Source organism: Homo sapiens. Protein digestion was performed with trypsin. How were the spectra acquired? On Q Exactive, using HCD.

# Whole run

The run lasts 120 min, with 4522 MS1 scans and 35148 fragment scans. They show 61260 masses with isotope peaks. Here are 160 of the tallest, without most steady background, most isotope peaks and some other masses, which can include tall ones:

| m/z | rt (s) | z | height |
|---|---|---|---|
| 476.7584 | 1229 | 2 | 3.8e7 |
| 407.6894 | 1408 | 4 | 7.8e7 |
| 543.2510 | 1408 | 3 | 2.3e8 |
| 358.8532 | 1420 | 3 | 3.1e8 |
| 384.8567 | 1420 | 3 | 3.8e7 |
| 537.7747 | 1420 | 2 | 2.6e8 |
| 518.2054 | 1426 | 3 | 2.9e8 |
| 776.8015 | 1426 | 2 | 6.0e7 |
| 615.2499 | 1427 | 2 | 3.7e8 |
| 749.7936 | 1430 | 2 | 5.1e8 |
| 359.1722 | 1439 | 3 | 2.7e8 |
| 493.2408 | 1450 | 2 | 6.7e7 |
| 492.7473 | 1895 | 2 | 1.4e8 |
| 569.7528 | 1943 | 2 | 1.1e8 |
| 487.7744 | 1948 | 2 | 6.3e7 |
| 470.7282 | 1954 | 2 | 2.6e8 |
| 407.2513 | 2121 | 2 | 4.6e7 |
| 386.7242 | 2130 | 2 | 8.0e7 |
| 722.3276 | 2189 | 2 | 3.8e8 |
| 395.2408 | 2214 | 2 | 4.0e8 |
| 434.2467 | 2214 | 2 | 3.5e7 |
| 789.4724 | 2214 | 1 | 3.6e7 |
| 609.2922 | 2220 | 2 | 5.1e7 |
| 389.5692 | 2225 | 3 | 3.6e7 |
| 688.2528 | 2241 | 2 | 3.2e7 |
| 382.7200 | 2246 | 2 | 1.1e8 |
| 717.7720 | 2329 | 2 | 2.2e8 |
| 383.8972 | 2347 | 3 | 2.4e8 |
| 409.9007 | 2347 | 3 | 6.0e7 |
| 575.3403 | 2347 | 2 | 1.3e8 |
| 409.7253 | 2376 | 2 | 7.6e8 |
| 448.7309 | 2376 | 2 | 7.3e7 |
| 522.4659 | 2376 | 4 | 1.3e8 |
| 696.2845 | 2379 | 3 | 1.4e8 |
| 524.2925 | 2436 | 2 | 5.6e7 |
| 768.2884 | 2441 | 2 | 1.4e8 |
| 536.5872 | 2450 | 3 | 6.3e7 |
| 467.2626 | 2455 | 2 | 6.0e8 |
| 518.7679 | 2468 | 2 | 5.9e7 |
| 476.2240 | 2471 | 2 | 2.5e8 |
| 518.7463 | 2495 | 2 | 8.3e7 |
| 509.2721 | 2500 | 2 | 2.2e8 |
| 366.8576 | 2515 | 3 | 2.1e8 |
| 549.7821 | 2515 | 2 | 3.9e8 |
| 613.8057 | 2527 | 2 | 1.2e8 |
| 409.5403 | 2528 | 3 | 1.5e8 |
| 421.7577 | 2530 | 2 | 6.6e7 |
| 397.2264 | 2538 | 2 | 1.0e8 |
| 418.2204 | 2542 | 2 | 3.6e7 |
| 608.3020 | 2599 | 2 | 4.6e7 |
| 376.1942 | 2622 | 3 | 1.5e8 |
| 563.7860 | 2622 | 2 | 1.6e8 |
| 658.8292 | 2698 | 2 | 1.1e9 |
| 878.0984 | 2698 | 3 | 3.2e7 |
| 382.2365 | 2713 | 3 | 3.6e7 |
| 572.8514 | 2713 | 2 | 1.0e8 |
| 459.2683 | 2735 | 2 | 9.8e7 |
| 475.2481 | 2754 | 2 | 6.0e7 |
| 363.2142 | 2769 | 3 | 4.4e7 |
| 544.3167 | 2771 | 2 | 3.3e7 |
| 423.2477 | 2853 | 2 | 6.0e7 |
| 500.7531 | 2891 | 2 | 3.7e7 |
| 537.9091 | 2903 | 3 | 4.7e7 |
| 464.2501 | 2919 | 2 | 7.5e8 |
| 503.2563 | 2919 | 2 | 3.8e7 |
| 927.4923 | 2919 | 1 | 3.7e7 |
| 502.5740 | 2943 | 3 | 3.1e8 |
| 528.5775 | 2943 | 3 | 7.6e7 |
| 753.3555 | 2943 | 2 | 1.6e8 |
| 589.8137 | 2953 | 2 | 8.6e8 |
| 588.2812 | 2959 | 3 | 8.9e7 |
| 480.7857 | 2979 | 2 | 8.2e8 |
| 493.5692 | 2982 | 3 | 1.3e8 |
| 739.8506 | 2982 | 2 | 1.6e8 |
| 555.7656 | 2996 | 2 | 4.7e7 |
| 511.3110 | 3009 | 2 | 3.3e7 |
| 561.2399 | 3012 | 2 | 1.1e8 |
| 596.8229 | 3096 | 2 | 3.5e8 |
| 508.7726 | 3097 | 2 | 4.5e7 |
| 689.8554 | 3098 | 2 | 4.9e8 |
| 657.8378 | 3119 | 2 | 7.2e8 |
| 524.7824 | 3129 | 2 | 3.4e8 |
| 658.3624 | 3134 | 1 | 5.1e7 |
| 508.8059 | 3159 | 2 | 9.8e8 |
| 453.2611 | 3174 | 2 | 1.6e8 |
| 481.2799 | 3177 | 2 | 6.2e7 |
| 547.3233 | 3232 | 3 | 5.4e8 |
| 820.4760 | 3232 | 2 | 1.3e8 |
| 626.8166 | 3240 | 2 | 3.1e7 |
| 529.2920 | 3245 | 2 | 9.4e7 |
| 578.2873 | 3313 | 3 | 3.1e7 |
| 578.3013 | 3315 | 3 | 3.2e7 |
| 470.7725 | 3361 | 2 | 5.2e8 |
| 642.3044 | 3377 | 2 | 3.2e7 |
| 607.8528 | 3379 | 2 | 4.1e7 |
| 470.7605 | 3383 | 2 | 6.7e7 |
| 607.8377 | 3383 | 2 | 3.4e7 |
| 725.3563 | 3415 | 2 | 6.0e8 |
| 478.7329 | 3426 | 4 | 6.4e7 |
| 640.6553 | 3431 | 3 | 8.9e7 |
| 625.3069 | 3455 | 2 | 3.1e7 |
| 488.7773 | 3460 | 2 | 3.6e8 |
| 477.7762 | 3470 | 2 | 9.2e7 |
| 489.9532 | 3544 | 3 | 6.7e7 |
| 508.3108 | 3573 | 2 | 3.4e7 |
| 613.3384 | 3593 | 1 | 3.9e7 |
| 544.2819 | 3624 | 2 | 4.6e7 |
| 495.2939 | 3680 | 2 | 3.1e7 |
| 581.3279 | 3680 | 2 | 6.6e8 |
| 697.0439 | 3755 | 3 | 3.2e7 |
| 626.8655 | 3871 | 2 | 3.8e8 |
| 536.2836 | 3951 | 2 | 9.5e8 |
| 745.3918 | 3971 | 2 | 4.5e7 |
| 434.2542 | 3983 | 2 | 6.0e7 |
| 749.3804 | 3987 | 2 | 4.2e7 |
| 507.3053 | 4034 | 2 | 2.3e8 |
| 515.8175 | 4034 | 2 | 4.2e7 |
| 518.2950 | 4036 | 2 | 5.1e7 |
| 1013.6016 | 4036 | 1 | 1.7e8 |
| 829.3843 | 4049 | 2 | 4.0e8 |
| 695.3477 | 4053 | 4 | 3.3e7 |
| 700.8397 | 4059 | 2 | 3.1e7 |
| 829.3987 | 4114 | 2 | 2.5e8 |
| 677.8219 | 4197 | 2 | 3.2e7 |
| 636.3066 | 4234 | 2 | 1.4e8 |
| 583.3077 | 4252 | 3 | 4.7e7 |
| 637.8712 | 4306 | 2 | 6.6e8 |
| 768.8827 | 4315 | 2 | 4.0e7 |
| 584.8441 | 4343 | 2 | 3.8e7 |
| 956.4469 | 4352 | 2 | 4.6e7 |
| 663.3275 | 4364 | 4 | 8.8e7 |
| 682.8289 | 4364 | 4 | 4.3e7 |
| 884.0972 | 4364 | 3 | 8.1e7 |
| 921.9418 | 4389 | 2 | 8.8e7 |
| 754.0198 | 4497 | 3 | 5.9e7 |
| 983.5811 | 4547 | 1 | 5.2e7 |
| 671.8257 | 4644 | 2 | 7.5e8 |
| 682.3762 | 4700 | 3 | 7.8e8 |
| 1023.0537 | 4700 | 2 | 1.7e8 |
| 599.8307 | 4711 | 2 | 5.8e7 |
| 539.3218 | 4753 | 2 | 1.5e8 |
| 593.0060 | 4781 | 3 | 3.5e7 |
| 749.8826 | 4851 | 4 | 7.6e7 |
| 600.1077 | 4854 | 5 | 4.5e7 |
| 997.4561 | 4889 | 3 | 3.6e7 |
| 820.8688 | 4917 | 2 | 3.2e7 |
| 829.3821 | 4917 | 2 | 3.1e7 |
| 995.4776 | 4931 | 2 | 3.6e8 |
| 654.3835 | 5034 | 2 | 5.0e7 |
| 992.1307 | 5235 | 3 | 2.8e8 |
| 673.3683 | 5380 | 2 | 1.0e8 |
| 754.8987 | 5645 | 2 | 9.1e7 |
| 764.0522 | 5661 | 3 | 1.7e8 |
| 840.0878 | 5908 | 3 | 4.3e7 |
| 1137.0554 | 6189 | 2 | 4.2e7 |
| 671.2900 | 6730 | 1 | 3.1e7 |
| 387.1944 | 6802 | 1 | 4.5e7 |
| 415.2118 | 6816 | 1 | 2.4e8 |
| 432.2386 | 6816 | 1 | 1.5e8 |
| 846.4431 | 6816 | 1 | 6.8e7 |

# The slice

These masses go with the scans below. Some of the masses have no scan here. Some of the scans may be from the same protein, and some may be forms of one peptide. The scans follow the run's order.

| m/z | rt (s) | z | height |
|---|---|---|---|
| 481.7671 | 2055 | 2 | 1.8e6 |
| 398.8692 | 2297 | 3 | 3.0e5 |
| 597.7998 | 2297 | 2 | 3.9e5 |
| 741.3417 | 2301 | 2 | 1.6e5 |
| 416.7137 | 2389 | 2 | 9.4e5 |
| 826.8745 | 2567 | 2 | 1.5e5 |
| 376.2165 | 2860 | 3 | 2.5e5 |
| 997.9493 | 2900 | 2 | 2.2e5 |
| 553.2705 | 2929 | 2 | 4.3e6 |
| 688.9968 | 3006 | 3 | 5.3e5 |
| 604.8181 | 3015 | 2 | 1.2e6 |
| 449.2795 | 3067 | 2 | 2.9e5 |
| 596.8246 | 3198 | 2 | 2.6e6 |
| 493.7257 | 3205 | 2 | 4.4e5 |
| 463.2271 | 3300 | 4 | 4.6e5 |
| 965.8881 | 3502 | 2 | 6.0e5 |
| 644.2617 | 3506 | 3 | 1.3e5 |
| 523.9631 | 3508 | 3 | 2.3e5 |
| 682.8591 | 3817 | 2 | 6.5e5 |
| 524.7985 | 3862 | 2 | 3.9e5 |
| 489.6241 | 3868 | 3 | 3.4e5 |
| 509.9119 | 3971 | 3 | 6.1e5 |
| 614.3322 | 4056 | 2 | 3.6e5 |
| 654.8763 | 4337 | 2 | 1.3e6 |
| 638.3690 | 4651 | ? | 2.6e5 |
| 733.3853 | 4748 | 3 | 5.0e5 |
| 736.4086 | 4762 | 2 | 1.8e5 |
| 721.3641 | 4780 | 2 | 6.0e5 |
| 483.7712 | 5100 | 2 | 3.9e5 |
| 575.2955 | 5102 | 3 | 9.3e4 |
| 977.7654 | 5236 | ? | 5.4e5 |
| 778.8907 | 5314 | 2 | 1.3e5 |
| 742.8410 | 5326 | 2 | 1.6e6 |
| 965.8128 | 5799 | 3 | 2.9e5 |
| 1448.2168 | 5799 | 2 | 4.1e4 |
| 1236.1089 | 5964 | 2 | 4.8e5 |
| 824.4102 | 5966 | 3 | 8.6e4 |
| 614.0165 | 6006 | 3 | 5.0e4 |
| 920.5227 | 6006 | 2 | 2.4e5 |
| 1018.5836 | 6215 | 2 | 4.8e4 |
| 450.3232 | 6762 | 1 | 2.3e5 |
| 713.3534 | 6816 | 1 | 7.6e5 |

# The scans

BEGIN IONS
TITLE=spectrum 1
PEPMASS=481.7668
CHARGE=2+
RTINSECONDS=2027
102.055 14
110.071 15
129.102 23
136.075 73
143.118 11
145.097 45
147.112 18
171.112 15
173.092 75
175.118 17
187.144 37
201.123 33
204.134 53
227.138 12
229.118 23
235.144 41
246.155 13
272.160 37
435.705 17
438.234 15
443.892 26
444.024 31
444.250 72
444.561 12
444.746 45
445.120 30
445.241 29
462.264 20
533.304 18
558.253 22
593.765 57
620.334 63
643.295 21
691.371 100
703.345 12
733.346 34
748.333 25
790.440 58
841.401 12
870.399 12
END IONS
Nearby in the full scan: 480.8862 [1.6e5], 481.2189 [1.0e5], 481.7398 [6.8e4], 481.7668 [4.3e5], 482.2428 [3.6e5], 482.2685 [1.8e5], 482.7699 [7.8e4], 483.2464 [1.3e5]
Top hit: TAVASALSSR
Confidence: very strong, 99%
Source protein: Hemoglobin subunit gamma-1 (HBG1, P69891) (or a close relative)
Ions assigned: 175.118 y1; 462.264 y4; 533.304 y5; 620.334 y6; 691.371 y7; 790.440 y8; 173.092 b2; 272.160 b3; 445.241 y4-NH3; 145.097 a2; 143.118 internal AV-CO; 171.112 internal AV; 201.123 internal LS

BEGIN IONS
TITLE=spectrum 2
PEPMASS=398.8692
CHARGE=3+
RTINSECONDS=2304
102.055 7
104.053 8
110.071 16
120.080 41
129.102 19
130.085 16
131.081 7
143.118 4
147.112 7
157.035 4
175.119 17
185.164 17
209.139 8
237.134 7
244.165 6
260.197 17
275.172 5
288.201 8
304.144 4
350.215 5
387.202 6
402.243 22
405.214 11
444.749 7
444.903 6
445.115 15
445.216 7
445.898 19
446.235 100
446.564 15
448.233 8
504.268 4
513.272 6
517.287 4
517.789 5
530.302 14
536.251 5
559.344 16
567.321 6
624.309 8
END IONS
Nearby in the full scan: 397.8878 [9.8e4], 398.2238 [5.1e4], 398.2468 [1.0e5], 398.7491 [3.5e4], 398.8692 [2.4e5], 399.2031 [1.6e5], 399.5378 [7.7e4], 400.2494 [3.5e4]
Top hit: KFEMEQNLR
Confidence: very strong, 99%
Source protein: Keratin, type I cytoskeletal 9 (KRT9, P35527) (or a close relative), a common contaminant
Ions assigned: 175.119 y1; 288.201 y2; 402.243 y3; 530.302 y4; 405.214 b3; 536.251 b4; 513.272 y4-NH3; 387.202 b3-H2O; 102.055 imm E; 104.053 imm M; 120.080 imm F

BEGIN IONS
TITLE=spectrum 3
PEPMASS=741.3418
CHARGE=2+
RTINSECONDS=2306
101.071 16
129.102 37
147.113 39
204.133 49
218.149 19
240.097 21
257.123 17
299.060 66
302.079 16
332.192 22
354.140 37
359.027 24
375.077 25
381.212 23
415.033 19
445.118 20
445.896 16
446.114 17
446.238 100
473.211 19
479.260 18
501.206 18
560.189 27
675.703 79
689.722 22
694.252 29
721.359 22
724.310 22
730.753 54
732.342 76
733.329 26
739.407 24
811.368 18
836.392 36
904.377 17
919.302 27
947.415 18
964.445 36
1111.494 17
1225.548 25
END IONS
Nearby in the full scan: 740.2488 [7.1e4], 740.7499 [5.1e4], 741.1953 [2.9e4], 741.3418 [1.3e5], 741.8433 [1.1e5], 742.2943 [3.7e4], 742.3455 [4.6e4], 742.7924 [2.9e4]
Top hit: QQNFQDNQFQGK
Confidence: very strong, 99%
Source protein: Neutrophil gelatinase-associated lipocalin (LCN2, P80188)
Ions assigned: 147.113 y1; 204.133 y2; 332.192 y3; 479.260 y4; 721.359 y6; 836.392 y7; 964.445 y8; 1225.548 y10; 257.123 b2; 129.102 y1-H2O; 947.415 y8-NH3; 240.097 b2-NH3; 354.140 b3-NH3; 501.206 b4-NH3; 101.071 a1; 732.342 p-H2O^2

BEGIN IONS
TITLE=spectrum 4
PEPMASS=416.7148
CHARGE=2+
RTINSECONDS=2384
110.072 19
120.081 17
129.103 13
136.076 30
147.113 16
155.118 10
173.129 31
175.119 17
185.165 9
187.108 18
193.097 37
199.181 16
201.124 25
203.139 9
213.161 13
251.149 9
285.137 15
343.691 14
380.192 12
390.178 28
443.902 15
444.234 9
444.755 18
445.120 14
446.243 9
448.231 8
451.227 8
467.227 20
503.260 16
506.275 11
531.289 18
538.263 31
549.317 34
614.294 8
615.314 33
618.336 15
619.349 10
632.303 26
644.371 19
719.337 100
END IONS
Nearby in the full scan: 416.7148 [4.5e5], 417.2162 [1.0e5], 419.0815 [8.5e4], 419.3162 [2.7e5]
Top hit: LSELHAY
Confidence: strong, 95%
Source protein: Hemoglobin subunit zeta (HBZ, P02008) (or a close relative)
Ions assigned: 390.178 y3; 503.260 y4; 632.303 y5; 719.337 y6; 201.124 b2; 614.294 y5-H2O; 173.129 a2; 380.192 internal ELH; 451.227 internal ELHA; 467.227 internal SELH; 110.072 imm H; 136.076 imm Y

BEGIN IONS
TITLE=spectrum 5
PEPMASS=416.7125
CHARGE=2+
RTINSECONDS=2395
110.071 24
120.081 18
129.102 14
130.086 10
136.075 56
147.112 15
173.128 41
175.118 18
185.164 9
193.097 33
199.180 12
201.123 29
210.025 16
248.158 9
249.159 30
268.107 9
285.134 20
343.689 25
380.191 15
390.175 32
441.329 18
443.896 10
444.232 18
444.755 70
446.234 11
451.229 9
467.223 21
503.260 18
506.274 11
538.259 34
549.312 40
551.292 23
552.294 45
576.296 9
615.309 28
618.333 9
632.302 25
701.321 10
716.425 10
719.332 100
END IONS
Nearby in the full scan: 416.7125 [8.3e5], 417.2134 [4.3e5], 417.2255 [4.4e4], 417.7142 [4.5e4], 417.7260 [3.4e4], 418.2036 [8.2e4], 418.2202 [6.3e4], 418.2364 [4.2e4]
Same precursor as scan 4 and at about the same time. Recurring here: scan 4's b2, y3, y4, y5 and y6.
Top hit: LSELHAY
Confidence: very strong, 98%
Source protein: Hemoglobin subunit zeta (HBZ, P02008) (or a close relative)
Ions assigned: 390.175 y3; 503.260 y4; 632.302 y5; 719.332 y6; 201.123 b2; 701.321 y6-H2O; 173.128 a2; 380.191 internal ELH; 451.229 internal ELHA; 467.223 internal SELH; 110.071 imm H; 136.075 imm Y

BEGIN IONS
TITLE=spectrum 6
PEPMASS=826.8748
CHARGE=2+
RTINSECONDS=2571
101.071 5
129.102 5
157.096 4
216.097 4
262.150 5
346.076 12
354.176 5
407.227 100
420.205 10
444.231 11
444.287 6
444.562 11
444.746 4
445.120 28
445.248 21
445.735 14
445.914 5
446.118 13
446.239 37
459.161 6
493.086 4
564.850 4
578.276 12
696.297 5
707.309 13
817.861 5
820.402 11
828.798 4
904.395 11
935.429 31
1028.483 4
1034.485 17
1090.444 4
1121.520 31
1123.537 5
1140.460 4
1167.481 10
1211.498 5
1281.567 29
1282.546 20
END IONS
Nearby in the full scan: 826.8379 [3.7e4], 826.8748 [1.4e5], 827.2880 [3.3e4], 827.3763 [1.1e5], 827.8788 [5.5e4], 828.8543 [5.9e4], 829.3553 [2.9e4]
Top hit: VGSQC(cam)SVDLESASGEK
Confidence: very strong, 99%
Source protein: Tenascin (TNC, P24821)
Ions assigned: 420.205 y4; 578.276 y6; 707.309 y7; 820.402 y8; 935.429 y9; 1034.485 y10; 1121.520 y11; 1281.567 y12; 157.096 b2; 696.297 y13-H2O^2; 354.176 b4-H2O; 129.102 a2; 817.861 p-H2O^2; 216.097 internal ASG; 101.071 imm Q

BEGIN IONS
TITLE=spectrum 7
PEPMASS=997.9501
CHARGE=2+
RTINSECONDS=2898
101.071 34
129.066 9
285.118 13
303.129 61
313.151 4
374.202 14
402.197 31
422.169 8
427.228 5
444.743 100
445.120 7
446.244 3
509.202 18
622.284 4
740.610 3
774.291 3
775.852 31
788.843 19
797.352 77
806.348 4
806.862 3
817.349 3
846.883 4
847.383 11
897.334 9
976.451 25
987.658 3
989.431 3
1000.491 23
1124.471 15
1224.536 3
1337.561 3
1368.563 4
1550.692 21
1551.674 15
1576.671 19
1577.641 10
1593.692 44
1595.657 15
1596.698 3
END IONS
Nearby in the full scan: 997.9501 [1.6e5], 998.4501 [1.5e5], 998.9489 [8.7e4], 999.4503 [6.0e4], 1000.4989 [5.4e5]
Top hit: SSQVPQSR(cit)NIC(cam)DISC(cam)DK
Confidence: strong, 85%
Source protein: Alpha-lactalbumin (LALBA, P00709)
Ions assigned: 422.169 y3; 509.202 y4; 622.284 y5; 897.334 y7; 1124.471 y9; 1593.692 y13; 797.352 y13^2; 846.883 y14^2; 303.129 b3; 402.197 b4; 1576.671 y13-NH3; 788.843 y13-NH3^2; 285.118 b3-H2O; 374.202 a4; 989.431 p-NH3^2; 313.151 internal PQS; 101.071 imm Q

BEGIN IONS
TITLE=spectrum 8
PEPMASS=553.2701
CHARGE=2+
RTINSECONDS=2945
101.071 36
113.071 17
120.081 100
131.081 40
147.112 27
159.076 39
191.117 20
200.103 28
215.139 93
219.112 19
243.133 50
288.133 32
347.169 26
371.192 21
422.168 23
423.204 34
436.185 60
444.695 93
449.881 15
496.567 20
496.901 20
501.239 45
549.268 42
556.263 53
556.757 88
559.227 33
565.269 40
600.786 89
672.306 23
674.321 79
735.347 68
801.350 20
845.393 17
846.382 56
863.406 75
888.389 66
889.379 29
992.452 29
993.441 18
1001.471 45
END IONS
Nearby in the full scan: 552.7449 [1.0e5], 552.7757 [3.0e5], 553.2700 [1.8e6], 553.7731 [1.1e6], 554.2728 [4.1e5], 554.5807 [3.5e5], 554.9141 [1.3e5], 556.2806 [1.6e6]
Top hit: LEQWLC(cam)EK
Confidence: very strong, 99%
Source protein: Alpha-lactalbumin (LALBA, P00709)
Ions assigned: 147.112 y1; 436.185 y3; 549.268 y4; 735.347 y5; 863.406 y6; 992.452 y7; 243.133 b2; 371.192 b3; 845.393 y6-H2O; 846.382 y6-NH3; 423.204 y6-H2O^2; 215.139 a2; 101.071 imm Q

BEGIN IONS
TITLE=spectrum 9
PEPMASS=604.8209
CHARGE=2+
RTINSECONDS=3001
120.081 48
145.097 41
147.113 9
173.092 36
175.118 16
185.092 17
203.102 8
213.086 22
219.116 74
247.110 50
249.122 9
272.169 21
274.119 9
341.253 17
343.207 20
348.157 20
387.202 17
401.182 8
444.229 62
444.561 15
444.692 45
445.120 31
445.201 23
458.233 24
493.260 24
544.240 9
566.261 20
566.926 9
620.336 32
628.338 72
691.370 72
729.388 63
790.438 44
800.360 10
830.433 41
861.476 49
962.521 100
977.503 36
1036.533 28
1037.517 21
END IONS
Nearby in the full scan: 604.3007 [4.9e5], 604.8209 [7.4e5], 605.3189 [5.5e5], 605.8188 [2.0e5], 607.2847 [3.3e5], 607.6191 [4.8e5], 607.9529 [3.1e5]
Against scan 1, the neutral mass is about 246.11 Da heavier. Recurring here: that scan's y1, y6, y7 and y8.
Top hit: M(ox)VTAVASALSSR
Confidence: very strong, 99%
Source protein: Hemoglobin subunit gamma-1 (HBG1, P69891) (or a close relative)
Ions assigned: 175.118 y1; 620.336 y6; 691.370 y7; 790.438 y8; 861.476 y9; 962.521 y10; 247.110 b2; 348.157 b3; 401.182 b4-H2O; 219.116 a2
Further peaks fit a co-eluting peptide: ETFTTGLDAPR [z=2] - 272.169 y2; 343.207 y3; 458.233 y4; 628.338 y6; 729.388 y7; 830.433 y8; 977.503 y9

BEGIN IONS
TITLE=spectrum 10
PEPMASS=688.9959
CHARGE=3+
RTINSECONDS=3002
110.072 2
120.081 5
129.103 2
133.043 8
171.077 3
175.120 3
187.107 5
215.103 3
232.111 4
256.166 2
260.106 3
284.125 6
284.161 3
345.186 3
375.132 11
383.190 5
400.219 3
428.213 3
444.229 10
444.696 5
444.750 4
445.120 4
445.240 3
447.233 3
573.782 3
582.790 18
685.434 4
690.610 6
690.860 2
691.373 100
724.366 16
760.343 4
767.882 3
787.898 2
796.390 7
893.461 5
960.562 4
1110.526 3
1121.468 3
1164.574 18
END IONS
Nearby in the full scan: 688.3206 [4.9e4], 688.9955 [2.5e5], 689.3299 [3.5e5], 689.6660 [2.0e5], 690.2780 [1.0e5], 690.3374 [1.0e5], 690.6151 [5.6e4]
Top hit: DVC(cam)VGSP(ox)GIP(ox)GTPGSHGLP(ox)GR
Confidence: very weak, 30%
Not ruled out: DVC(cam)VGSP(ox)GIP(ox)GTP(ox)GSHGLPGR, very weak, 5%
Source protein: Pulmonary surfactant-associated protein A1 (SFTPA1, Q8IWL2) (or a close relative), if the peptide is right
Ions assigned for the leading candidate: 175.120 y1; 345.186 y3; 893.461 y9; 447.233 y9^2; 1164.574 y12; 582.790 y12^2; 724.366 y15^2; 767.882 y16^2; 796.390 y17^2; 215.103 b2; 375.132 b3; 573.782 y12-H2O^2; 187.107 a2; 284.161 internal P(ox)GI; 110.072 imm H; 133.043 imm C(cam)

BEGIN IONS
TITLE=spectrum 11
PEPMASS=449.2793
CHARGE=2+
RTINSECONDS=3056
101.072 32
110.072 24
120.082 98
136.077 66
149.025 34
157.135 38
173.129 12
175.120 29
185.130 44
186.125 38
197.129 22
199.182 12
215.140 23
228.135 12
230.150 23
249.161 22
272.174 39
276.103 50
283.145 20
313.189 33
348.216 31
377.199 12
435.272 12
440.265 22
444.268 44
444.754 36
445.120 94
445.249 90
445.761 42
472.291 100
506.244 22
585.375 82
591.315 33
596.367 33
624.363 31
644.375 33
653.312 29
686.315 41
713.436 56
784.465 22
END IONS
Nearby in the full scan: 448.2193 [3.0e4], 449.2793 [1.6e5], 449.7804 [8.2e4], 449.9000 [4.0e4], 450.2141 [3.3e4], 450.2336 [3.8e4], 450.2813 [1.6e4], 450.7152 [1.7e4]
Top hit: LAQISLPR
Confidence: very strong, 99%
Source protein: Myeloperoxidase (MPO, P05164)
Ions assigned: 175.120 y1; 272.174 y2; 472.291 y4; 585.375 y5; 713.436 y6; 784.465 y7; 185.130 b2; 313.189 b3; 228.135 y4-NH3^2; 348.216 y6-H2O^2; 157.135 a2; 101.072 imm Q

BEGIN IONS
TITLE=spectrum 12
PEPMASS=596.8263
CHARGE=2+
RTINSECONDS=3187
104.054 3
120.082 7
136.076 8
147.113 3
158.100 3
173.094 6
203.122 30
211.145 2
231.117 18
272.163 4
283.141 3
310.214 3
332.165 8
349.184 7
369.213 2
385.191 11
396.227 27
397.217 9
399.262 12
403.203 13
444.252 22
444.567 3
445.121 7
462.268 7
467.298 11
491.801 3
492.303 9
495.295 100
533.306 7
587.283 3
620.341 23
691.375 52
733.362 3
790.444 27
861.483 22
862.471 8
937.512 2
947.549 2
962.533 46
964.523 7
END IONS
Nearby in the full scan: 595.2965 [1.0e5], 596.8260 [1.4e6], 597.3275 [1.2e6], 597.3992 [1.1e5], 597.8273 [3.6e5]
Compared with scan 9, this peptide measures about 15.99 Da lighter. Recurring here: that scan's y6, y7, y8, y9 and y10. Shifted by that mass: scan 9's b2 to 231.117, b3 to 332.165.
Top hit: MVTAVASALSSR
Confidence: very strong, 99%
Source protein: Hemoglobin subunit gamma-1 (HBG1, P69891) (or a close relative)
Ions assigned: 349.184 y3; 462.268 y4; 533.306 y5; 620.341 y6; 691.375 y7; 790.444 y8; 861.483 y9; 962.533 y10; 231.117 b2; 332.165 b3; 403.203 b4; 385.191 b4-H2O; 203.122 a2; 173.094 internal TA; 272.163 internal VTA; 104.054 imm M

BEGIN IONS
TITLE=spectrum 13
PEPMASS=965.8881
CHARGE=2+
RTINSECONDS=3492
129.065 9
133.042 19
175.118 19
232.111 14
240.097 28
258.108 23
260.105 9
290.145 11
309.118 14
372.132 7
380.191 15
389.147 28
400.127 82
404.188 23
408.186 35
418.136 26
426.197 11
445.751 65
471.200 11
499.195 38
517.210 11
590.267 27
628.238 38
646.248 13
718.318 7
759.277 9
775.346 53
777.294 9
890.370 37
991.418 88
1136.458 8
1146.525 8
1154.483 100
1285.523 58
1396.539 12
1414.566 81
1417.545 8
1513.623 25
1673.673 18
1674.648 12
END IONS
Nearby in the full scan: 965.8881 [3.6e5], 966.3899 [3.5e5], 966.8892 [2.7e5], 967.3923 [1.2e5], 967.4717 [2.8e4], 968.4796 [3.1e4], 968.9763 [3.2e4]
Top hit: EQC(cam)VEMYTDGQWNDR
Confidence: very strong, 99%
Source protein: Pulmonary surfactant-associated protein A1 (SFTPA1, Q8IWL2) (or a close relative)
Ions assigned: 175.118 y1; 290.145 y2; 404.188 y3; 590.267 y4; 718.318 y5; 775.346 y6; 890.370 y7; 991.418 y8; 1154.483 y9; 1285.523 y10; 1414.566 y11; 1513.623 y12; 1673.673 y13; 258.108 b2; 418.136 b3; 517.210 b4; 646.248 b5; 777.294 b6; 240.097 b2-H2O; 400.127 b3-H2O; 499.195 b4-H2O; 628.238 b5-H2O; 759.277 b6-H2O; 232.111 internal C(cam)V-CO; 260.105 internal C(cam)V; 389.147 internal C(cam)VE; 133.042 imm C(cam)

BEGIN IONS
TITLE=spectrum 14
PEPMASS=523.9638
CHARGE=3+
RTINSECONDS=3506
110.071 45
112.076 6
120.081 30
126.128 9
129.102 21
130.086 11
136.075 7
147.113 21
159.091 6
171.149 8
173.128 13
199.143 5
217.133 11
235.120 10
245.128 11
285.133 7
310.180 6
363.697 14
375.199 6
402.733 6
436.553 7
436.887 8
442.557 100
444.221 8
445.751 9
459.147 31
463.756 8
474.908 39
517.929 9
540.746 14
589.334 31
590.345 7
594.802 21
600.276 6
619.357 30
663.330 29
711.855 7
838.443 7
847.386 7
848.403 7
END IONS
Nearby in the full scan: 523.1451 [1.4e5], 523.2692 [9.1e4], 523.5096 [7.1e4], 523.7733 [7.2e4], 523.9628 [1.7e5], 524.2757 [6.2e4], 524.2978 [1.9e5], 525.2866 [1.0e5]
Top hit: no reliable match

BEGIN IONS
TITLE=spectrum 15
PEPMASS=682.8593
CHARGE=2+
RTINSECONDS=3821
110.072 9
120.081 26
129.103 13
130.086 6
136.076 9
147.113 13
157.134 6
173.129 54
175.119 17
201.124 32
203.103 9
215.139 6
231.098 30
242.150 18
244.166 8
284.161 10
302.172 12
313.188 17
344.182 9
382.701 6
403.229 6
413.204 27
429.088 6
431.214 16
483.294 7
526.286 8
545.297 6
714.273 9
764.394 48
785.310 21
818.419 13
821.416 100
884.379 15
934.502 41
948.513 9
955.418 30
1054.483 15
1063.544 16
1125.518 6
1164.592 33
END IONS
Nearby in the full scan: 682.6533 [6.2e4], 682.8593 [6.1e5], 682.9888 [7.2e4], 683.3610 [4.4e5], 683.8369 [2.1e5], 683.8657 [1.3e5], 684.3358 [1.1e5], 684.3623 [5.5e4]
Top hit: SITELGPYTLDR
Confidence: very strong, 99%
Source protein: Mucin-16 (MUC16, Q8WXI7)
Ions assigned: 175.119 y1; 403.229 y3; 764.394 y6; 382.701 y6^2; 821.416 y7; 934.502 y8; 1063.544 y9; 1164.592 y10; 201.124 b2; 302.172 b3; 431.214 b4; 284.161 b3-H2O; 413.204 b4-H2O; 526.286 b5-H2O; 173.129 a2; 203.103 internal TE-CO; 215.139 internal IT; 231.098 internal TE; 344.182 internal ITE; 136.076 imm Y

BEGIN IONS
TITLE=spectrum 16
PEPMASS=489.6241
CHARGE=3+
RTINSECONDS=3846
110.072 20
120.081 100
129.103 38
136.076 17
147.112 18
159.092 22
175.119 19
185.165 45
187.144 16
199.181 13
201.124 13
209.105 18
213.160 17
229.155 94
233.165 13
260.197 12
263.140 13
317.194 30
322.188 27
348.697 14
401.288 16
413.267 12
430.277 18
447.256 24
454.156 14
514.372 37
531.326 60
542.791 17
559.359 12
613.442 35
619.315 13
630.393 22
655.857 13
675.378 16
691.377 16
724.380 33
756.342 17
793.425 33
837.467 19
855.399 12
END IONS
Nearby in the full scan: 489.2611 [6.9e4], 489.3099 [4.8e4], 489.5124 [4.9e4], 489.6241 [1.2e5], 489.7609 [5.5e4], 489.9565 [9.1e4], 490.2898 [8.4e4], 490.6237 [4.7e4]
Top hit: LLSHC(cam)LLVTLAAR
Confidence: very strong, 99%
Source protein: Hemoglobin subunit zeta (HBZ, P02008) (or a close relative)
Ions assigned: 175.119 y1; 317.194 y3; 430.277 y4; 531.326 y5; 630.393 y6; 724.380 b6; 837.467 b7; 199.181 a2; 110.072 imm H

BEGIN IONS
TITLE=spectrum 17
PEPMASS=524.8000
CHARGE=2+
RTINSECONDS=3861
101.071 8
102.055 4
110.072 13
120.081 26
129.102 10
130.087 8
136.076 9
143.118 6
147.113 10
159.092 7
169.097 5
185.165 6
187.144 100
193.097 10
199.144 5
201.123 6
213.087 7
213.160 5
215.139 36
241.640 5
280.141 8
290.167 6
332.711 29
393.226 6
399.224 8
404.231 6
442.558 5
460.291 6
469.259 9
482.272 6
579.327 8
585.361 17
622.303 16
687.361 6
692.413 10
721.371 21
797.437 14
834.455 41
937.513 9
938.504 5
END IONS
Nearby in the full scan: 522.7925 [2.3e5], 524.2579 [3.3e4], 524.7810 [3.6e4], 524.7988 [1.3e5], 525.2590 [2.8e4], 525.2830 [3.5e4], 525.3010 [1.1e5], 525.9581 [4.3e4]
Top hit: TIIVSMWAK
Confidence: very strong, 99%
Source protein: Hemoglobin subunit zeta (HBZ, P02008) (or a close relative)
Ions assigned: 147.113 y1; 404.231 y3; 622.303 y5; 721.371 y6; 834.455 y7; 215.139 b2; 129.102 y1-H2O; 130.087 y1-NH3; 201.123 y2-NH3; 187.144 a2; 185.165 internal IV-CO; 213.160 internal IV; 159.092 imm W

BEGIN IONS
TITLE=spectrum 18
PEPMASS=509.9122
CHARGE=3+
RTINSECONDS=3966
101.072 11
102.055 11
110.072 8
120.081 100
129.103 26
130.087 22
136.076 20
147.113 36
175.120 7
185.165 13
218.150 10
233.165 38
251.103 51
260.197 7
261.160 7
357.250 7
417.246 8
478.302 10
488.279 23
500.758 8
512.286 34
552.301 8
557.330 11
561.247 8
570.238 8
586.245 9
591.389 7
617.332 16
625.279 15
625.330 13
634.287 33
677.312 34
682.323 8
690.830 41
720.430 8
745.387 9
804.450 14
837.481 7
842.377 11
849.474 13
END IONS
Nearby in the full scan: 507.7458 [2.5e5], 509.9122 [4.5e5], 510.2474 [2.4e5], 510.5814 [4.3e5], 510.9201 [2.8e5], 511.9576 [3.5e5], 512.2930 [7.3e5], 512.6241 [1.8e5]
Top hit: none found

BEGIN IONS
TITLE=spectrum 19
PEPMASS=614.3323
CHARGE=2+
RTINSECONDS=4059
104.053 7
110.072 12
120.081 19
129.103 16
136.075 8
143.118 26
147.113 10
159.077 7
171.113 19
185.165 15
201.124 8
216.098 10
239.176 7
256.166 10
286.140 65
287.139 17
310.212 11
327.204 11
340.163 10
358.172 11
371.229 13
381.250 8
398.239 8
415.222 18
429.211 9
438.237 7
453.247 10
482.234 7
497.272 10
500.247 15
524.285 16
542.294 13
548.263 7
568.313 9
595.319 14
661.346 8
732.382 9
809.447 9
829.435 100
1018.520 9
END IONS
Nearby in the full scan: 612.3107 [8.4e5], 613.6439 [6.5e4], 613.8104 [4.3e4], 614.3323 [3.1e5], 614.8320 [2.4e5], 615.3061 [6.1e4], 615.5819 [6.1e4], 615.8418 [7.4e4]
Top hit: GLDLPALNMQR
Confidence: very strong, 99%
Source protein: Myeloperoxidase (MPO, P05164)
Ions assigned: 548.263 y4; 661.346 y5; 732.382 y6; 829.435 y7; 415.222 y7^2; 171.113 b2; 286.140 b3; 143.118 a2; 104.053 imm M

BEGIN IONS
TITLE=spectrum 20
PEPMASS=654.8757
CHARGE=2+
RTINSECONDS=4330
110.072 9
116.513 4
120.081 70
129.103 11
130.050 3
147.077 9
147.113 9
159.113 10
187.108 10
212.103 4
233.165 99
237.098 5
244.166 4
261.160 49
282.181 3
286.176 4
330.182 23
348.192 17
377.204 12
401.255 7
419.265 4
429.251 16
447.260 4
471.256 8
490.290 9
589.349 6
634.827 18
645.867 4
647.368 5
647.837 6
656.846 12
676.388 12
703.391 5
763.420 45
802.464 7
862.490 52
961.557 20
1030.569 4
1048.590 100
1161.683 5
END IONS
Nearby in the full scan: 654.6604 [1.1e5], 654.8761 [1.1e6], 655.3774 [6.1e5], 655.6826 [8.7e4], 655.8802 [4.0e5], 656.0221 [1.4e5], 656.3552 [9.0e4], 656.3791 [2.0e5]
Top hit: FLSVVSSVLTEK
Confidence: very strong, 99%
Source protein: Hemoglobin subunit zeta (HBZ, P02008) (or a close relative)
Ions assigned: 147.113 y1; 377.204 y3; 490.290 y4; 676.388 y6; 763.420 y7; 862.490 y8; 961.557 y9; 1048.590 y10; 1161.683 y11; 261.160 b2; 348.192 b3; 447.260 b4; 129.103 y1-H2O; 330.182 b3-H2O; 429.251 b4-H2O; 233.165 a2; 419.265 a4; 645.867 p-H2O^2; 159.113 internal SV-CO; 187.108 internal SV; 286.176 internal SVV; 120.081 imm F

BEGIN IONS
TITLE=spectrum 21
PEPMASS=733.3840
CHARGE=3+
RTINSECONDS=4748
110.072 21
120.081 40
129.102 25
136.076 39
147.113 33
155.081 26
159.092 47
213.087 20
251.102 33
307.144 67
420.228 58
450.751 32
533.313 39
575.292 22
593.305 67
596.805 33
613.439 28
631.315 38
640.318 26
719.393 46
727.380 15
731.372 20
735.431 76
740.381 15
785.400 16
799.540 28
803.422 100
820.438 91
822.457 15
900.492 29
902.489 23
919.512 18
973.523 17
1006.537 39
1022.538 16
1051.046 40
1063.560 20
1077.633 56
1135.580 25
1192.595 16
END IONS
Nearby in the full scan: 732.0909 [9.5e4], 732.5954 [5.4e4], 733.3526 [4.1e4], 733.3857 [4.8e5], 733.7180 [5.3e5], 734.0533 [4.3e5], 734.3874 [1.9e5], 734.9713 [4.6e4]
Top hit: PGSLTHPPLYESVTWIIC(cam)K
Confidence: very strong, 99%
Source protein: Carbonic anhydrase 1 (CA1, P00915)
Ions assigned: 147.113 y1; 307.144 y2; 420.228 y3; 533.313 y4; 719.393 y5; 820.438 y6; 919.512 y7; 1006.537 y8; 1135.580 y9; 803.422 y13^2; 1022.538 y17^2; 1051.046 y18^2; 155.081 b2; 593.305 b6; 900.492 b9; 450.751 b9^2; 1063.560 b10; 1192.595 b11; 596.805 b11^2; 640.318 b12^2; 740.381 b14^2; 129.102 y1-H2O; 902.489 y7-NH3; 575.292 b6-H2O; 631.315 b12-H2O^2; 731.372 b14-H2O^2; 727.380 p-H2O^3; 110.072 imm H; 136.076 imm Y; 159.092 imm W

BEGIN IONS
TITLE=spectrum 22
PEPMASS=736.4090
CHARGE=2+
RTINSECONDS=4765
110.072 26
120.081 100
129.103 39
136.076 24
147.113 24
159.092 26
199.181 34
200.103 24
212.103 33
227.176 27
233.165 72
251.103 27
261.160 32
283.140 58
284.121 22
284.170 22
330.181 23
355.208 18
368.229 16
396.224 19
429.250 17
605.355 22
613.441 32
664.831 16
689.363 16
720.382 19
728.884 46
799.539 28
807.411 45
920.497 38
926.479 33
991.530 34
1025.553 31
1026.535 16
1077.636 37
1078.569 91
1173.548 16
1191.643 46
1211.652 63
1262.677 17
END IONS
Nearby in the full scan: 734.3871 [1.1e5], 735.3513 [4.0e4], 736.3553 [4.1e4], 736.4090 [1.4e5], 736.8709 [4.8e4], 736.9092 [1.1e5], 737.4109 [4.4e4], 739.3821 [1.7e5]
Against scan 20, this peptide measures about 163.07 Da heavier. Shared peaks include that scan's b2. Shifted by that mass: that scan's y7 to 926.479 (y8 here), y8 to 1025.553 (y9 here), y10 to 1211.652 (y11 here).
Top hit: FLSVVSSVLTEKY
Confidence: strong, 85%
Source protein: Hemoglobin subunit zeta (HBZ, P02008) (or a close relative)
Ions assigned: 926.479 y8; 1025.553 y9; 1211.652 y11; 261.160 b2; 330.181 b3-H2O; 429.250 b4-H2O; 233.165 a2; 120.081 imm F; 136.076 imm Y

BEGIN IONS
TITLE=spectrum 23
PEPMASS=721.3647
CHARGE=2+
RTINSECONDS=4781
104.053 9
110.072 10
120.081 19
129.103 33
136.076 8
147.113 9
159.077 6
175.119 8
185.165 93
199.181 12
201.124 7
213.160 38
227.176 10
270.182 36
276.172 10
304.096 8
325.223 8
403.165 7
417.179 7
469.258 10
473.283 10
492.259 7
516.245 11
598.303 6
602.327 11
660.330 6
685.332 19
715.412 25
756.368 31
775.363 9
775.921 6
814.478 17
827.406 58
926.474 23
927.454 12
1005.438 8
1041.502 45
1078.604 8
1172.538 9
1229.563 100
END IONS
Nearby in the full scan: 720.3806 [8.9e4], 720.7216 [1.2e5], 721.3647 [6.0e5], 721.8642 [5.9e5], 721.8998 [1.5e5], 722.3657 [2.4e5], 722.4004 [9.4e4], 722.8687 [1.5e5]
Top hit: VIGMDVAASEFFR
Confidence: very strong, 99%
Source protein: Alpha-enolase (ENO1, P06733)
Ions assigned: 175.119 y1; 469.258 y3; 598.303 y4; 685.332 y5; 756.368 y6; 827.406 y7; 926.474 y8; 1041.502 y9; 1172.538 y10; 1229.563 y11; 213.160 b2; 270.182 b3; 516.245 b5; 185.165 a2; 159.077 internal AS; 304.096 internal GMD; 403.165 internal GMDV; 417.179 internal IGMD; 104.053 imm M; 120.081 imm F

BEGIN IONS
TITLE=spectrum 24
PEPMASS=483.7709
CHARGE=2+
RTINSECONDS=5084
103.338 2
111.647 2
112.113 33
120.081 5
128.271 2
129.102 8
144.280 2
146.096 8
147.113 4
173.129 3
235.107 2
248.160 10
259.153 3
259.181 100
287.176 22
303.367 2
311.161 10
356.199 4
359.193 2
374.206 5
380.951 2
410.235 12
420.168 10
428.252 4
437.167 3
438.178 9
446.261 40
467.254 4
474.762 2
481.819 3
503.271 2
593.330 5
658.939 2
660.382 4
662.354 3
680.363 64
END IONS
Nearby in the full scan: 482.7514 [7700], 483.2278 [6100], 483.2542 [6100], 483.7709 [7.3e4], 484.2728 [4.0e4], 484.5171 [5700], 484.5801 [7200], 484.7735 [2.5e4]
Top hit: KASSFLGEK
Confidence: moderate, 75%
Source protein: Complement C4-B (C4B, P0C0L5), if the peptide is right
Ions assigned: 147.113 y1; 446.261 y4; 593.330 y5; 680.363 y6; 287.176 b3; 374.206 b4; 129.102 y1-H2O; 428.252 y4-H2O; 662.354 y6-H2O; 356.199 b4-H2O; 503.271 b5-H2O; 259.181 a3; 474.762 p-H2O^2; 235.107 internal SF; 120.081 imm F

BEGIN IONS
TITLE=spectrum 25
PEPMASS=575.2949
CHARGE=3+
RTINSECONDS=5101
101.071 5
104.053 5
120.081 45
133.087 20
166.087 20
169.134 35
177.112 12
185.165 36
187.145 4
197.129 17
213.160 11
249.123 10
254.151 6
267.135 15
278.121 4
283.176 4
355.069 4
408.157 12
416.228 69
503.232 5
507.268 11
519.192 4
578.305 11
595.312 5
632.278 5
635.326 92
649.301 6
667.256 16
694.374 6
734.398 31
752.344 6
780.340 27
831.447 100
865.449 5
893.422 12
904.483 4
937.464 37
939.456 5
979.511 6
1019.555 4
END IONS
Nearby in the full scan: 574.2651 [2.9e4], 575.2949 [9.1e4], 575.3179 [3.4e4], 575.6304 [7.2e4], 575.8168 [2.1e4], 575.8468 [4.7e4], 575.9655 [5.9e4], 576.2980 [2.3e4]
Top hit: MQEFMILPVGAANFR
Confidence: very strong, 99%
Source protein: Alpha-enolase (ENO1, P06733)
Ions assigned: 507.268 y4; 578.305 y5; 635.326 y6; 734.398 y7; 831.447 y8; 416.228 y8^2; 667.256 b5; 780.340 b6; 893.422 b7; 519.192 b4-NH3; 752.344 a6; 169.134 internal PV-CO; 197.129 internal PV; 254.151 internal PVG; 408.157 internal EFM; 101.071 imm Q; 104.053 imm M; 120.081 imm F

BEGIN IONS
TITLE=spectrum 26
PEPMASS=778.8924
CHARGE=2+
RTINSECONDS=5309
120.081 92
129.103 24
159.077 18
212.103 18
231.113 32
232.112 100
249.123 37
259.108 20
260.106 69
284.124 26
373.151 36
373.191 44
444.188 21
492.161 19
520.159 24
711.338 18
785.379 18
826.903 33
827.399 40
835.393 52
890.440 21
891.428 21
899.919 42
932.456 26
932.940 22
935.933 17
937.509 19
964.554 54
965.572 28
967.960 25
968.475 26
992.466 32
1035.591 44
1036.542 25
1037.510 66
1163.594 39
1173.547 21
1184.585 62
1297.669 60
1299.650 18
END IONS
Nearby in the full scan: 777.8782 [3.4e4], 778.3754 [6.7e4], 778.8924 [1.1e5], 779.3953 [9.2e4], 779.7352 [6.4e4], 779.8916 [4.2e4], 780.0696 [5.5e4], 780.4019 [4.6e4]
Top hit: C(cam)VLFFDELDSIAK
Confidence: moderate, 80%
Source protein: Transitional endoplasmic reticulum ATPase (VCP, P55072), if the peptide is right
Ions assigned: 890.440 y8; 1037.510 y9; 1184.585 y10; 1297.669 y11; 260.106 b2; 373.191 b3; 129.103 y1-H2O; 232.112 a2; 120.081 imm F

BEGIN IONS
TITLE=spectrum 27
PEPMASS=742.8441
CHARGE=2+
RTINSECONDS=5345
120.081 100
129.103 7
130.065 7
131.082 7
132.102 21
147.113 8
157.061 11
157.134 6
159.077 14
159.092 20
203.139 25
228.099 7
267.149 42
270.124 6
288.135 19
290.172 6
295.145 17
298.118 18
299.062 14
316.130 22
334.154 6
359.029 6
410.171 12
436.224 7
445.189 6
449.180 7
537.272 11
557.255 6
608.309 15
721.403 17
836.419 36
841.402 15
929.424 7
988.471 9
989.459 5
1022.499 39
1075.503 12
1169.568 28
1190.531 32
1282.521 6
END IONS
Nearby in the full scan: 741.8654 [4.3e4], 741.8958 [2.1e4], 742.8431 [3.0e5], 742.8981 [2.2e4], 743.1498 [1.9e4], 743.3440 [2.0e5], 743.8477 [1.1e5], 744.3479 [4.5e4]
Top hit: EWFWDLATGTMK
Confidence: very strong, 99%
Source protein: Hemopexin (HPX, P02790)
Ions assigned: 147.113 y1; 436.224 y4; 537.272 y5; 608.309 y6; 836.419 y8; 1022.499 y9; 1169.568 y10; 316.130 b2; 129.103 y1-H2O; 298.118 b2-H2O; 445.189 b3-H2O; 288.135 a2; 131.082 internal TG-CO; 159.077 internal TG; 334.154 internal WF; 449.180 internal FWD; 120.081 imm F; 159.092 imm W

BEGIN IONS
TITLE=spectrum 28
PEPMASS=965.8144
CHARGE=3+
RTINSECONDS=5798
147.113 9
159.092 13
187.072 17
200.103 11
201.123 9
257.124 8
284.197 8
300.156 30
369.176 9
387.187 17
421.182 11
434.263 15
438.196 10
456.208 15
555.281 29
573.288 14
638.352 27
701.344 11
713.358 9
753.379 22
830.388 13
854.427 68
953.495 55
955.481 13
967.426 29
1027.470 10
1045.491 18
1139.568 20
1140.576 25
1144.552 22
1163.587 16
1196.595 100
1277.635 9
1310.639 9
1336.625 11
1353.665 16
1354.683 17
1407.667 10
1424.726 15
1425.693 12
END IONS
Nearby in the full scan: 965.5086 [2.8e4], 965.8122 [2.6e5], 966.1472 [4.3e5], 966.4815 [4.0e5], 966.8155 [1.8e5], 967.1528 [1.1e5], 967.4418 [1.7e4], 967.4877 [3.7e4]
Top hit: DALSSVQESQVAQQARGWVTDGFSSLK as its M+1 isotope
Confidence: strong, 90%
Source protein: Apolipoprotein C-III (APOC3, P02656)
Ions assigned: 147.113 y1; 434.263 y4; 638.352 y6; 753.379 y7; 854.427 y8; 953.495 y9; 1139.568 y10; 1196.595 y11; 1354.683 y25^2; 187.072 b2; 300.156 b3; 387.187 b4; 573.288 b6; 701.344 b7; 830.388 b8; 1144.552 b11; 369.176 b4-H2O; 456.208 b5-H2O; 555.281 b6-H2O; 1027.470 b10-H2O; 200.103 internal AQ; 201.123 internal LS; 257.124 internal QQ; 159.092 imm W; 1140.576 y10 M+1

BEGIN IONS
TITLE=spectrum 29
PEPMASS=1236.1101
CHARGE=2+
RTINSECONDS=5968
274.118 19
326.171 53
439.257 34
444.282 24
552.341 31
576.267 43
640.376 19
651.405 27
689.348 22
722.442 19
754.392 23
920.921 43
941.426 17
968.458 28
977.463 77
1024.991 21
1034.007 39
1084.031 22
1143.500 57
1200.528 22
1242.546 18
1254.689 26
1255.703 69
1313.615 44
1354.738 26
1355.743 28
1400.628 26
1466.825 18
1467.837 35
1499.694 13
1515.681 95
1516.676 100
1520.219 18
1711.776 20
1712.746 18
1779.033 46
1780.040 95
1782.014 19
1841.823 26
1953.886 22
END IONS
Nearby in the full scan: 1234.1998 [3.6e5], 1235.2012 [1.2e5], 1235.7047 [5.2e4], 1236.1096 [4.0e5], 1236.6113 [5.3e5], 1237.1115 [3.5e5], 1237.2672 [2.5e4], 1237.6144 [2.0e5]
Top hit: SWVPHTFESELSDPVELLVAES
Confidence: strong, 90%
Source protein: Alpha-1B-glycoprotein (A1BG, P04217)
Ions assigned: 274.118 b2; 1200.528 b10; 1313.615 b11; 1400.628 b12; 1515.681 b13; 1711.776 b15; 920.921 b16^2; 977.463 b17^2; 1034.007 b18^2; 968.458 b17-H2O^2; 1024.991 b18-H2O^2; 326.171 internal PVE; 439.257 internal PVEL; 552.341 internal PVELL; 651.405 internal PVELLV; 1516.676 b13 M+1

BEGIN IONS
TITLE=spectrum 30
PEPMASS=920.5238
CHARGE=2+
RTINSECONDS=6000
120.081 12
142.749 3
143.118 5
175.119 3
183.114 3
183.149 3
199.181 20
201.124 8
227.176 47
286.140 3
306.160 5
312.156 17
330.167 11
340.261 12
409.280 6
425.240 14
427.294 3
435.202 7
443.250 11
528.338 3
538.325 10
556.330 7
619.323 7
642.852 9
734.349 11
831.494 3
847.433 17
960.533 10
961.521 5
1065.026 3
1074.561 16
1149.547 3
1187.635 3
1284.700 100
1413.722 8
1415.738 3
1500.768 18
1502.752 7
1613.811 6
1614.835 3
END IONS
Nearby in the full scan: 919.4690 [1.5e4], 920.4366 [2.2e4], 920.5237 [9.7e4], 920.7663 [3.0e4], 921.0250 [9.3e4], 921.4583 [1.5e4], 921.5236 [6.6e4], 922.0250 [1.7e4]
Top hit: LLLSEPINIIDALEMR
Confidence: very strong, 99%
Source protein: Apolipoprotein B-100 (APOB, P04114)
Ions assigned: 175.119 y1; 306.160 y2; 435.202 y3; 619.323 y5; 734.349 y6; 847.433 y7; 1074.561 y9; 1187.635 y10; 1284.700 y11; 642.852 y11^2; 1500.768 y13; 227.176 b2; 340.261 b3; 427.294 b4; 556.330 b5; 409.280 b4-H2O; 538.325 b5-H2O; 199.181 a2; 528.338 a5; 183.114 internal LS-H2O; 201.124 internal LS; 312.156 internal LSE-H2O; 330.167 internal LSE; 443.250 internal LLSE

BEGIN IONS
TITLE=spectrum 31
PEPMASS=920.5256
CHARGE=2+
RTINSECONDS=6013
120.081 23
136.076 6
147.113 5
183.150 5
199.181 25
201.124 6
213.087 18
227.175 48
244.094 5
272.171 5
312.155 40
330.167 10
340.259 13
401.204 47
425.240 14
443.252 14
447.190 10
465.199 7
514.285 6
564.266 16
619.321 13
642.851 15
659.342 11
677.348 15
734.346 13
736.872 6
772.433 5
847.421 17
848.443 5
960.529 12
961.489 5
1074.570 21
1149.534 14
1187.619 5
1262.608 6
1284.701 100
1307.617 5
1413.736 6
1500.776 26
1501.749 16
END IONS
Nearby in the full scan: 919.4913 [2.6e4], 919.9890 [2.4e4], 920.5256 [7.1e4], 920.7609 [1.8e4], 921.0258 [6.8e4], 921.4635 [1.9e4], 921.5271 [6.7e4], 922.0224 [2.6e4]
The same precursor as scan 30 and at about the same time. Recurring here: that scan's b3, y5, y6, y7, y9, y11, y11^2 and y13.
Top hit: LLLSEPINIIDALEMR
Confidence: very strong, 99%
Source protein: Apolipoprotein B-100 (APOB, P04114)
Ions assigned: 619.321 y5; 734.346 y6; 847.421 y7; 960.529 y8; 1074.570 y9; 1284.701 y11; 642.851 y11^2; 1413.736 y12; 1500.776 y13; 227.175 b2; 340.259 b3; 199.181 a2; 201.124 internal LS; 312.155 internal LSE-H2O; 330.167 internal LSE; 443.252 internal LLSE

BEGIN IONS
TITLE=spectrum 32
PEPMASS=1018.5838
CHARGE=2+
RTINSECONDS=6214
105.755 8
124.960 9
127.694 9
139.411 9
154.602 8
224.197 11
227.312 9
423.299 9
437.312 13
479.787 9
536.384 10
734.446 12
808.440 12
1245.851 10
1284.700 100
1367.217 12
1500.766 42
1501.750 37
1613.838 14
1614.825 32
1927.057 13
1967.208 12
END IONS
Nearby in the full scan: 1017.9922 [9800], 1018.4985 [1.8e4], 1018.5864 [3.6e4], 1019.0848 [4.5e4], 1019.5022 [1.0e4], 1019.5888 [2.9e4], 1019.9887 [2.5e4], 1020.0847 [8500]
Against scan 31, the neutral mass is about 196.12 Da heavier. Shared peaks include scan 31's y11 and y13. Shifted by that mass: scan 31's b2 to 423.299 (b4 here), b3 to 536.384 (b5 here).
Top hit: VPLLLSEPINIIDALEMR
Confidence: weak, 60%
Source protein: Apolipoprotein B-100 (APOB, P04114), if the peptide is right
Ions assigned: 1284.700 y11; 1500.766 y13; 1613.838 y14; 423.299 b4; 536.384 b5; 734.446 b7-H2O; 437.312 internal PLLL

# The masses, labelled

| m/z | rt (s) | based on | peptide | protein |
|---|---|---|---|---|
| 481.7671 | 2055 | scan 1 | TAVASALSSR | HBG1 (or a close relative) |
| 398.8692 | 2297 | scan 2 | KFEMEQNLR | KRT9 (or a close relative), a contaminant |
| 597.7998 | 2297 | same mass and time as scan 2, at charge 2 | KFEMEQNLR | KRT9 (or a close relative), a contaminant |
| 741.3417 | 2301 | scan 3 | QQNFQDNQFQGK | LCN2 |
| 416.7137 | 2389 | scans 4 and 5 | LSELHAY | HBZ (or a close relative) |
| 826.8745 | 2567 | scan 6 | VGSQC(cam)SVDLESASGEK | TNC |
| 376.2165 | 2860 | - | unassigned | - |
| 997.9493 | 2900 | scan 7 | SSQVPQSR(cit)NIC(cam)DISC(cam)DK | LALBA |
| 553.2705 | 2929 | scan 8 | LEQWLC(cam)EK | LALBA |
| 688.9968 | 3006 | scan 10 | DVC(cam)VGSP(ox)GIP(ox)GTPGSHGLP(ox)GR (only a guess) | SFTPA1 (or a close relative), if the peptide is right |
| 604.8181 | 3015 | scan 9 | M(ox)VTAVASALSSR | HBG1 (or a close relative) |
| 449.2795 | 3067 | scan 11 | LAQISLPR | MPO |
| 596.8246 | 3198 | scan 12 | MVTAVASALSSR | HBG1 (or a close relative) |
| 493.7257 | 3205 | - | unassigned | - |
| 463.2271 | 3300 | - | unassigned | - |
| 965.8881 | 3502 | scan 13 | EQC(cam)VEMYTDGQWNDR | SFTPA1 (or a close relative) |
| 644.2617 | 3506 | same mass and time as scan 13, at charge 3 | EQC(cam)VEMYTDGQWNDR | SFTPA1 (or a close relative) |
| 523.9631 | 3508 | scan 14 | unassigned | - |
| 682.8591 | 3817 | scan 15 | SITELGPYTLDR | MUC16 |
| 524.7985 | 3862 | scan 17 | TIIVSMWAK | HBZ (or a close relative) |
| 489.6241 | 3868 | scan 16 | LLSHC(cam)LLVTLAAR | HBZ (or a close relative) |
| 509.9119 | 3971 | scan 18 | unassigned | - |
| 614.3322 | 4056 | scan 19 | GLDLPALNMQR | MPO |
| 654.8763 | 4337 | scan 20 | FLSVVSSVLTEK | HBZ (or a close relative) |
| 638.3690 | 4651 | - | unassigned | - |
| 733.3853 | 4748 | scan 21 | PGSLTHPPLYESVTWIIC(cam)K | CA1 |
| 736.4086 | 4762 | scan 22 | FLSVVSSVLTEKY | HBZ (or a close relative) |
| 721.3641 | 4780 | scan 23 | VIGMDVAASEFFR | ENO1 |
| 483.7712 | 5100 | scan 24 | KASSFLGEK (uncertain) | C4B, if the peptide is right |
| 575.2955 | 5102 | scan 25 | MQEFMILPVGAANFR | ENO1 |
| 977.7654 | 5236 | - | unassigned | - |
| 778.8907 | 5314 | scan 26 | C(cam)VLFFDELDSIAK (uncertain) | VCP, if the peptide is right |
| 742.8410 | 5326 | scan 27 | EWFWDLATGTMK | HPX |
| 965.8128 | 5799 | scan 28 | DALSSVQESQVAQQARGWVTDGFSSLK as its M+1 isotope | APOC3 |
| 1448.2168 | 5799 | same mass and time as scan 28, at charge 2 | DALSSVQESQVAQQARGWVTDGFSSLK as its M+1 isotope | APOC3 |
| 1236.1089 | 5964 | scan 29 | SWVPHTFESELSDPVELLVAES | A1BG |
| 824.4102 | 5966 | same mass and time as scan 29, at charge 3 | SWVPHTFESELSDPVELLVAES | A1BG |
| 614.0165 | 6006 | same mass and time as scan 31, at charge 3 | LLLSEPINIIDALEMR | APOB |
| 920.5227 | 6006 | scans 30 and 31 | LLLSEPINIIDALEMR | APOB |
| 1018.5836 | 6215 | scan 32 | VPLLLSEPINIIDALEMR (uncertain) | APOB, if the peptide is right |
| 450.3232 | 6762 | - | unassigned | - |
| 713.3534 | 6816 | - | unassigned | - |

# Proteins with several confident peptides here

- Scans 1, 9 and 12: 2 peptides of Hemoglobin subunit gamma-1 (HBG1, P69891). These scans cover residues 134-145 of its 147 residues.
- Scans 4, 5, 16, 17, 20 and 22: 5 peptides of Hemoglobin subunit zeta (HBZ, P02008). These scans cover residues 9-17, 84-90, 101-113 and 129-141 of its 142 residues.
- Scans 7 and 8: 2 peptides of Alpha-lactalbumin (LALBA, P00709). These scans cover residues 82-98 and 134-141 of its 142 residues.
- Scans 11 and 19: 2 peptides of Myeloperoxidase (MPO, P05164). These scans cover residues 580-590 and 694-701 of its 745 residues.
- Scans 23 and 25: 2 peptides of Alpha-enolase (ENO1, P06733). These scans cover residues 165-179 and 241-253 of its 434 residues.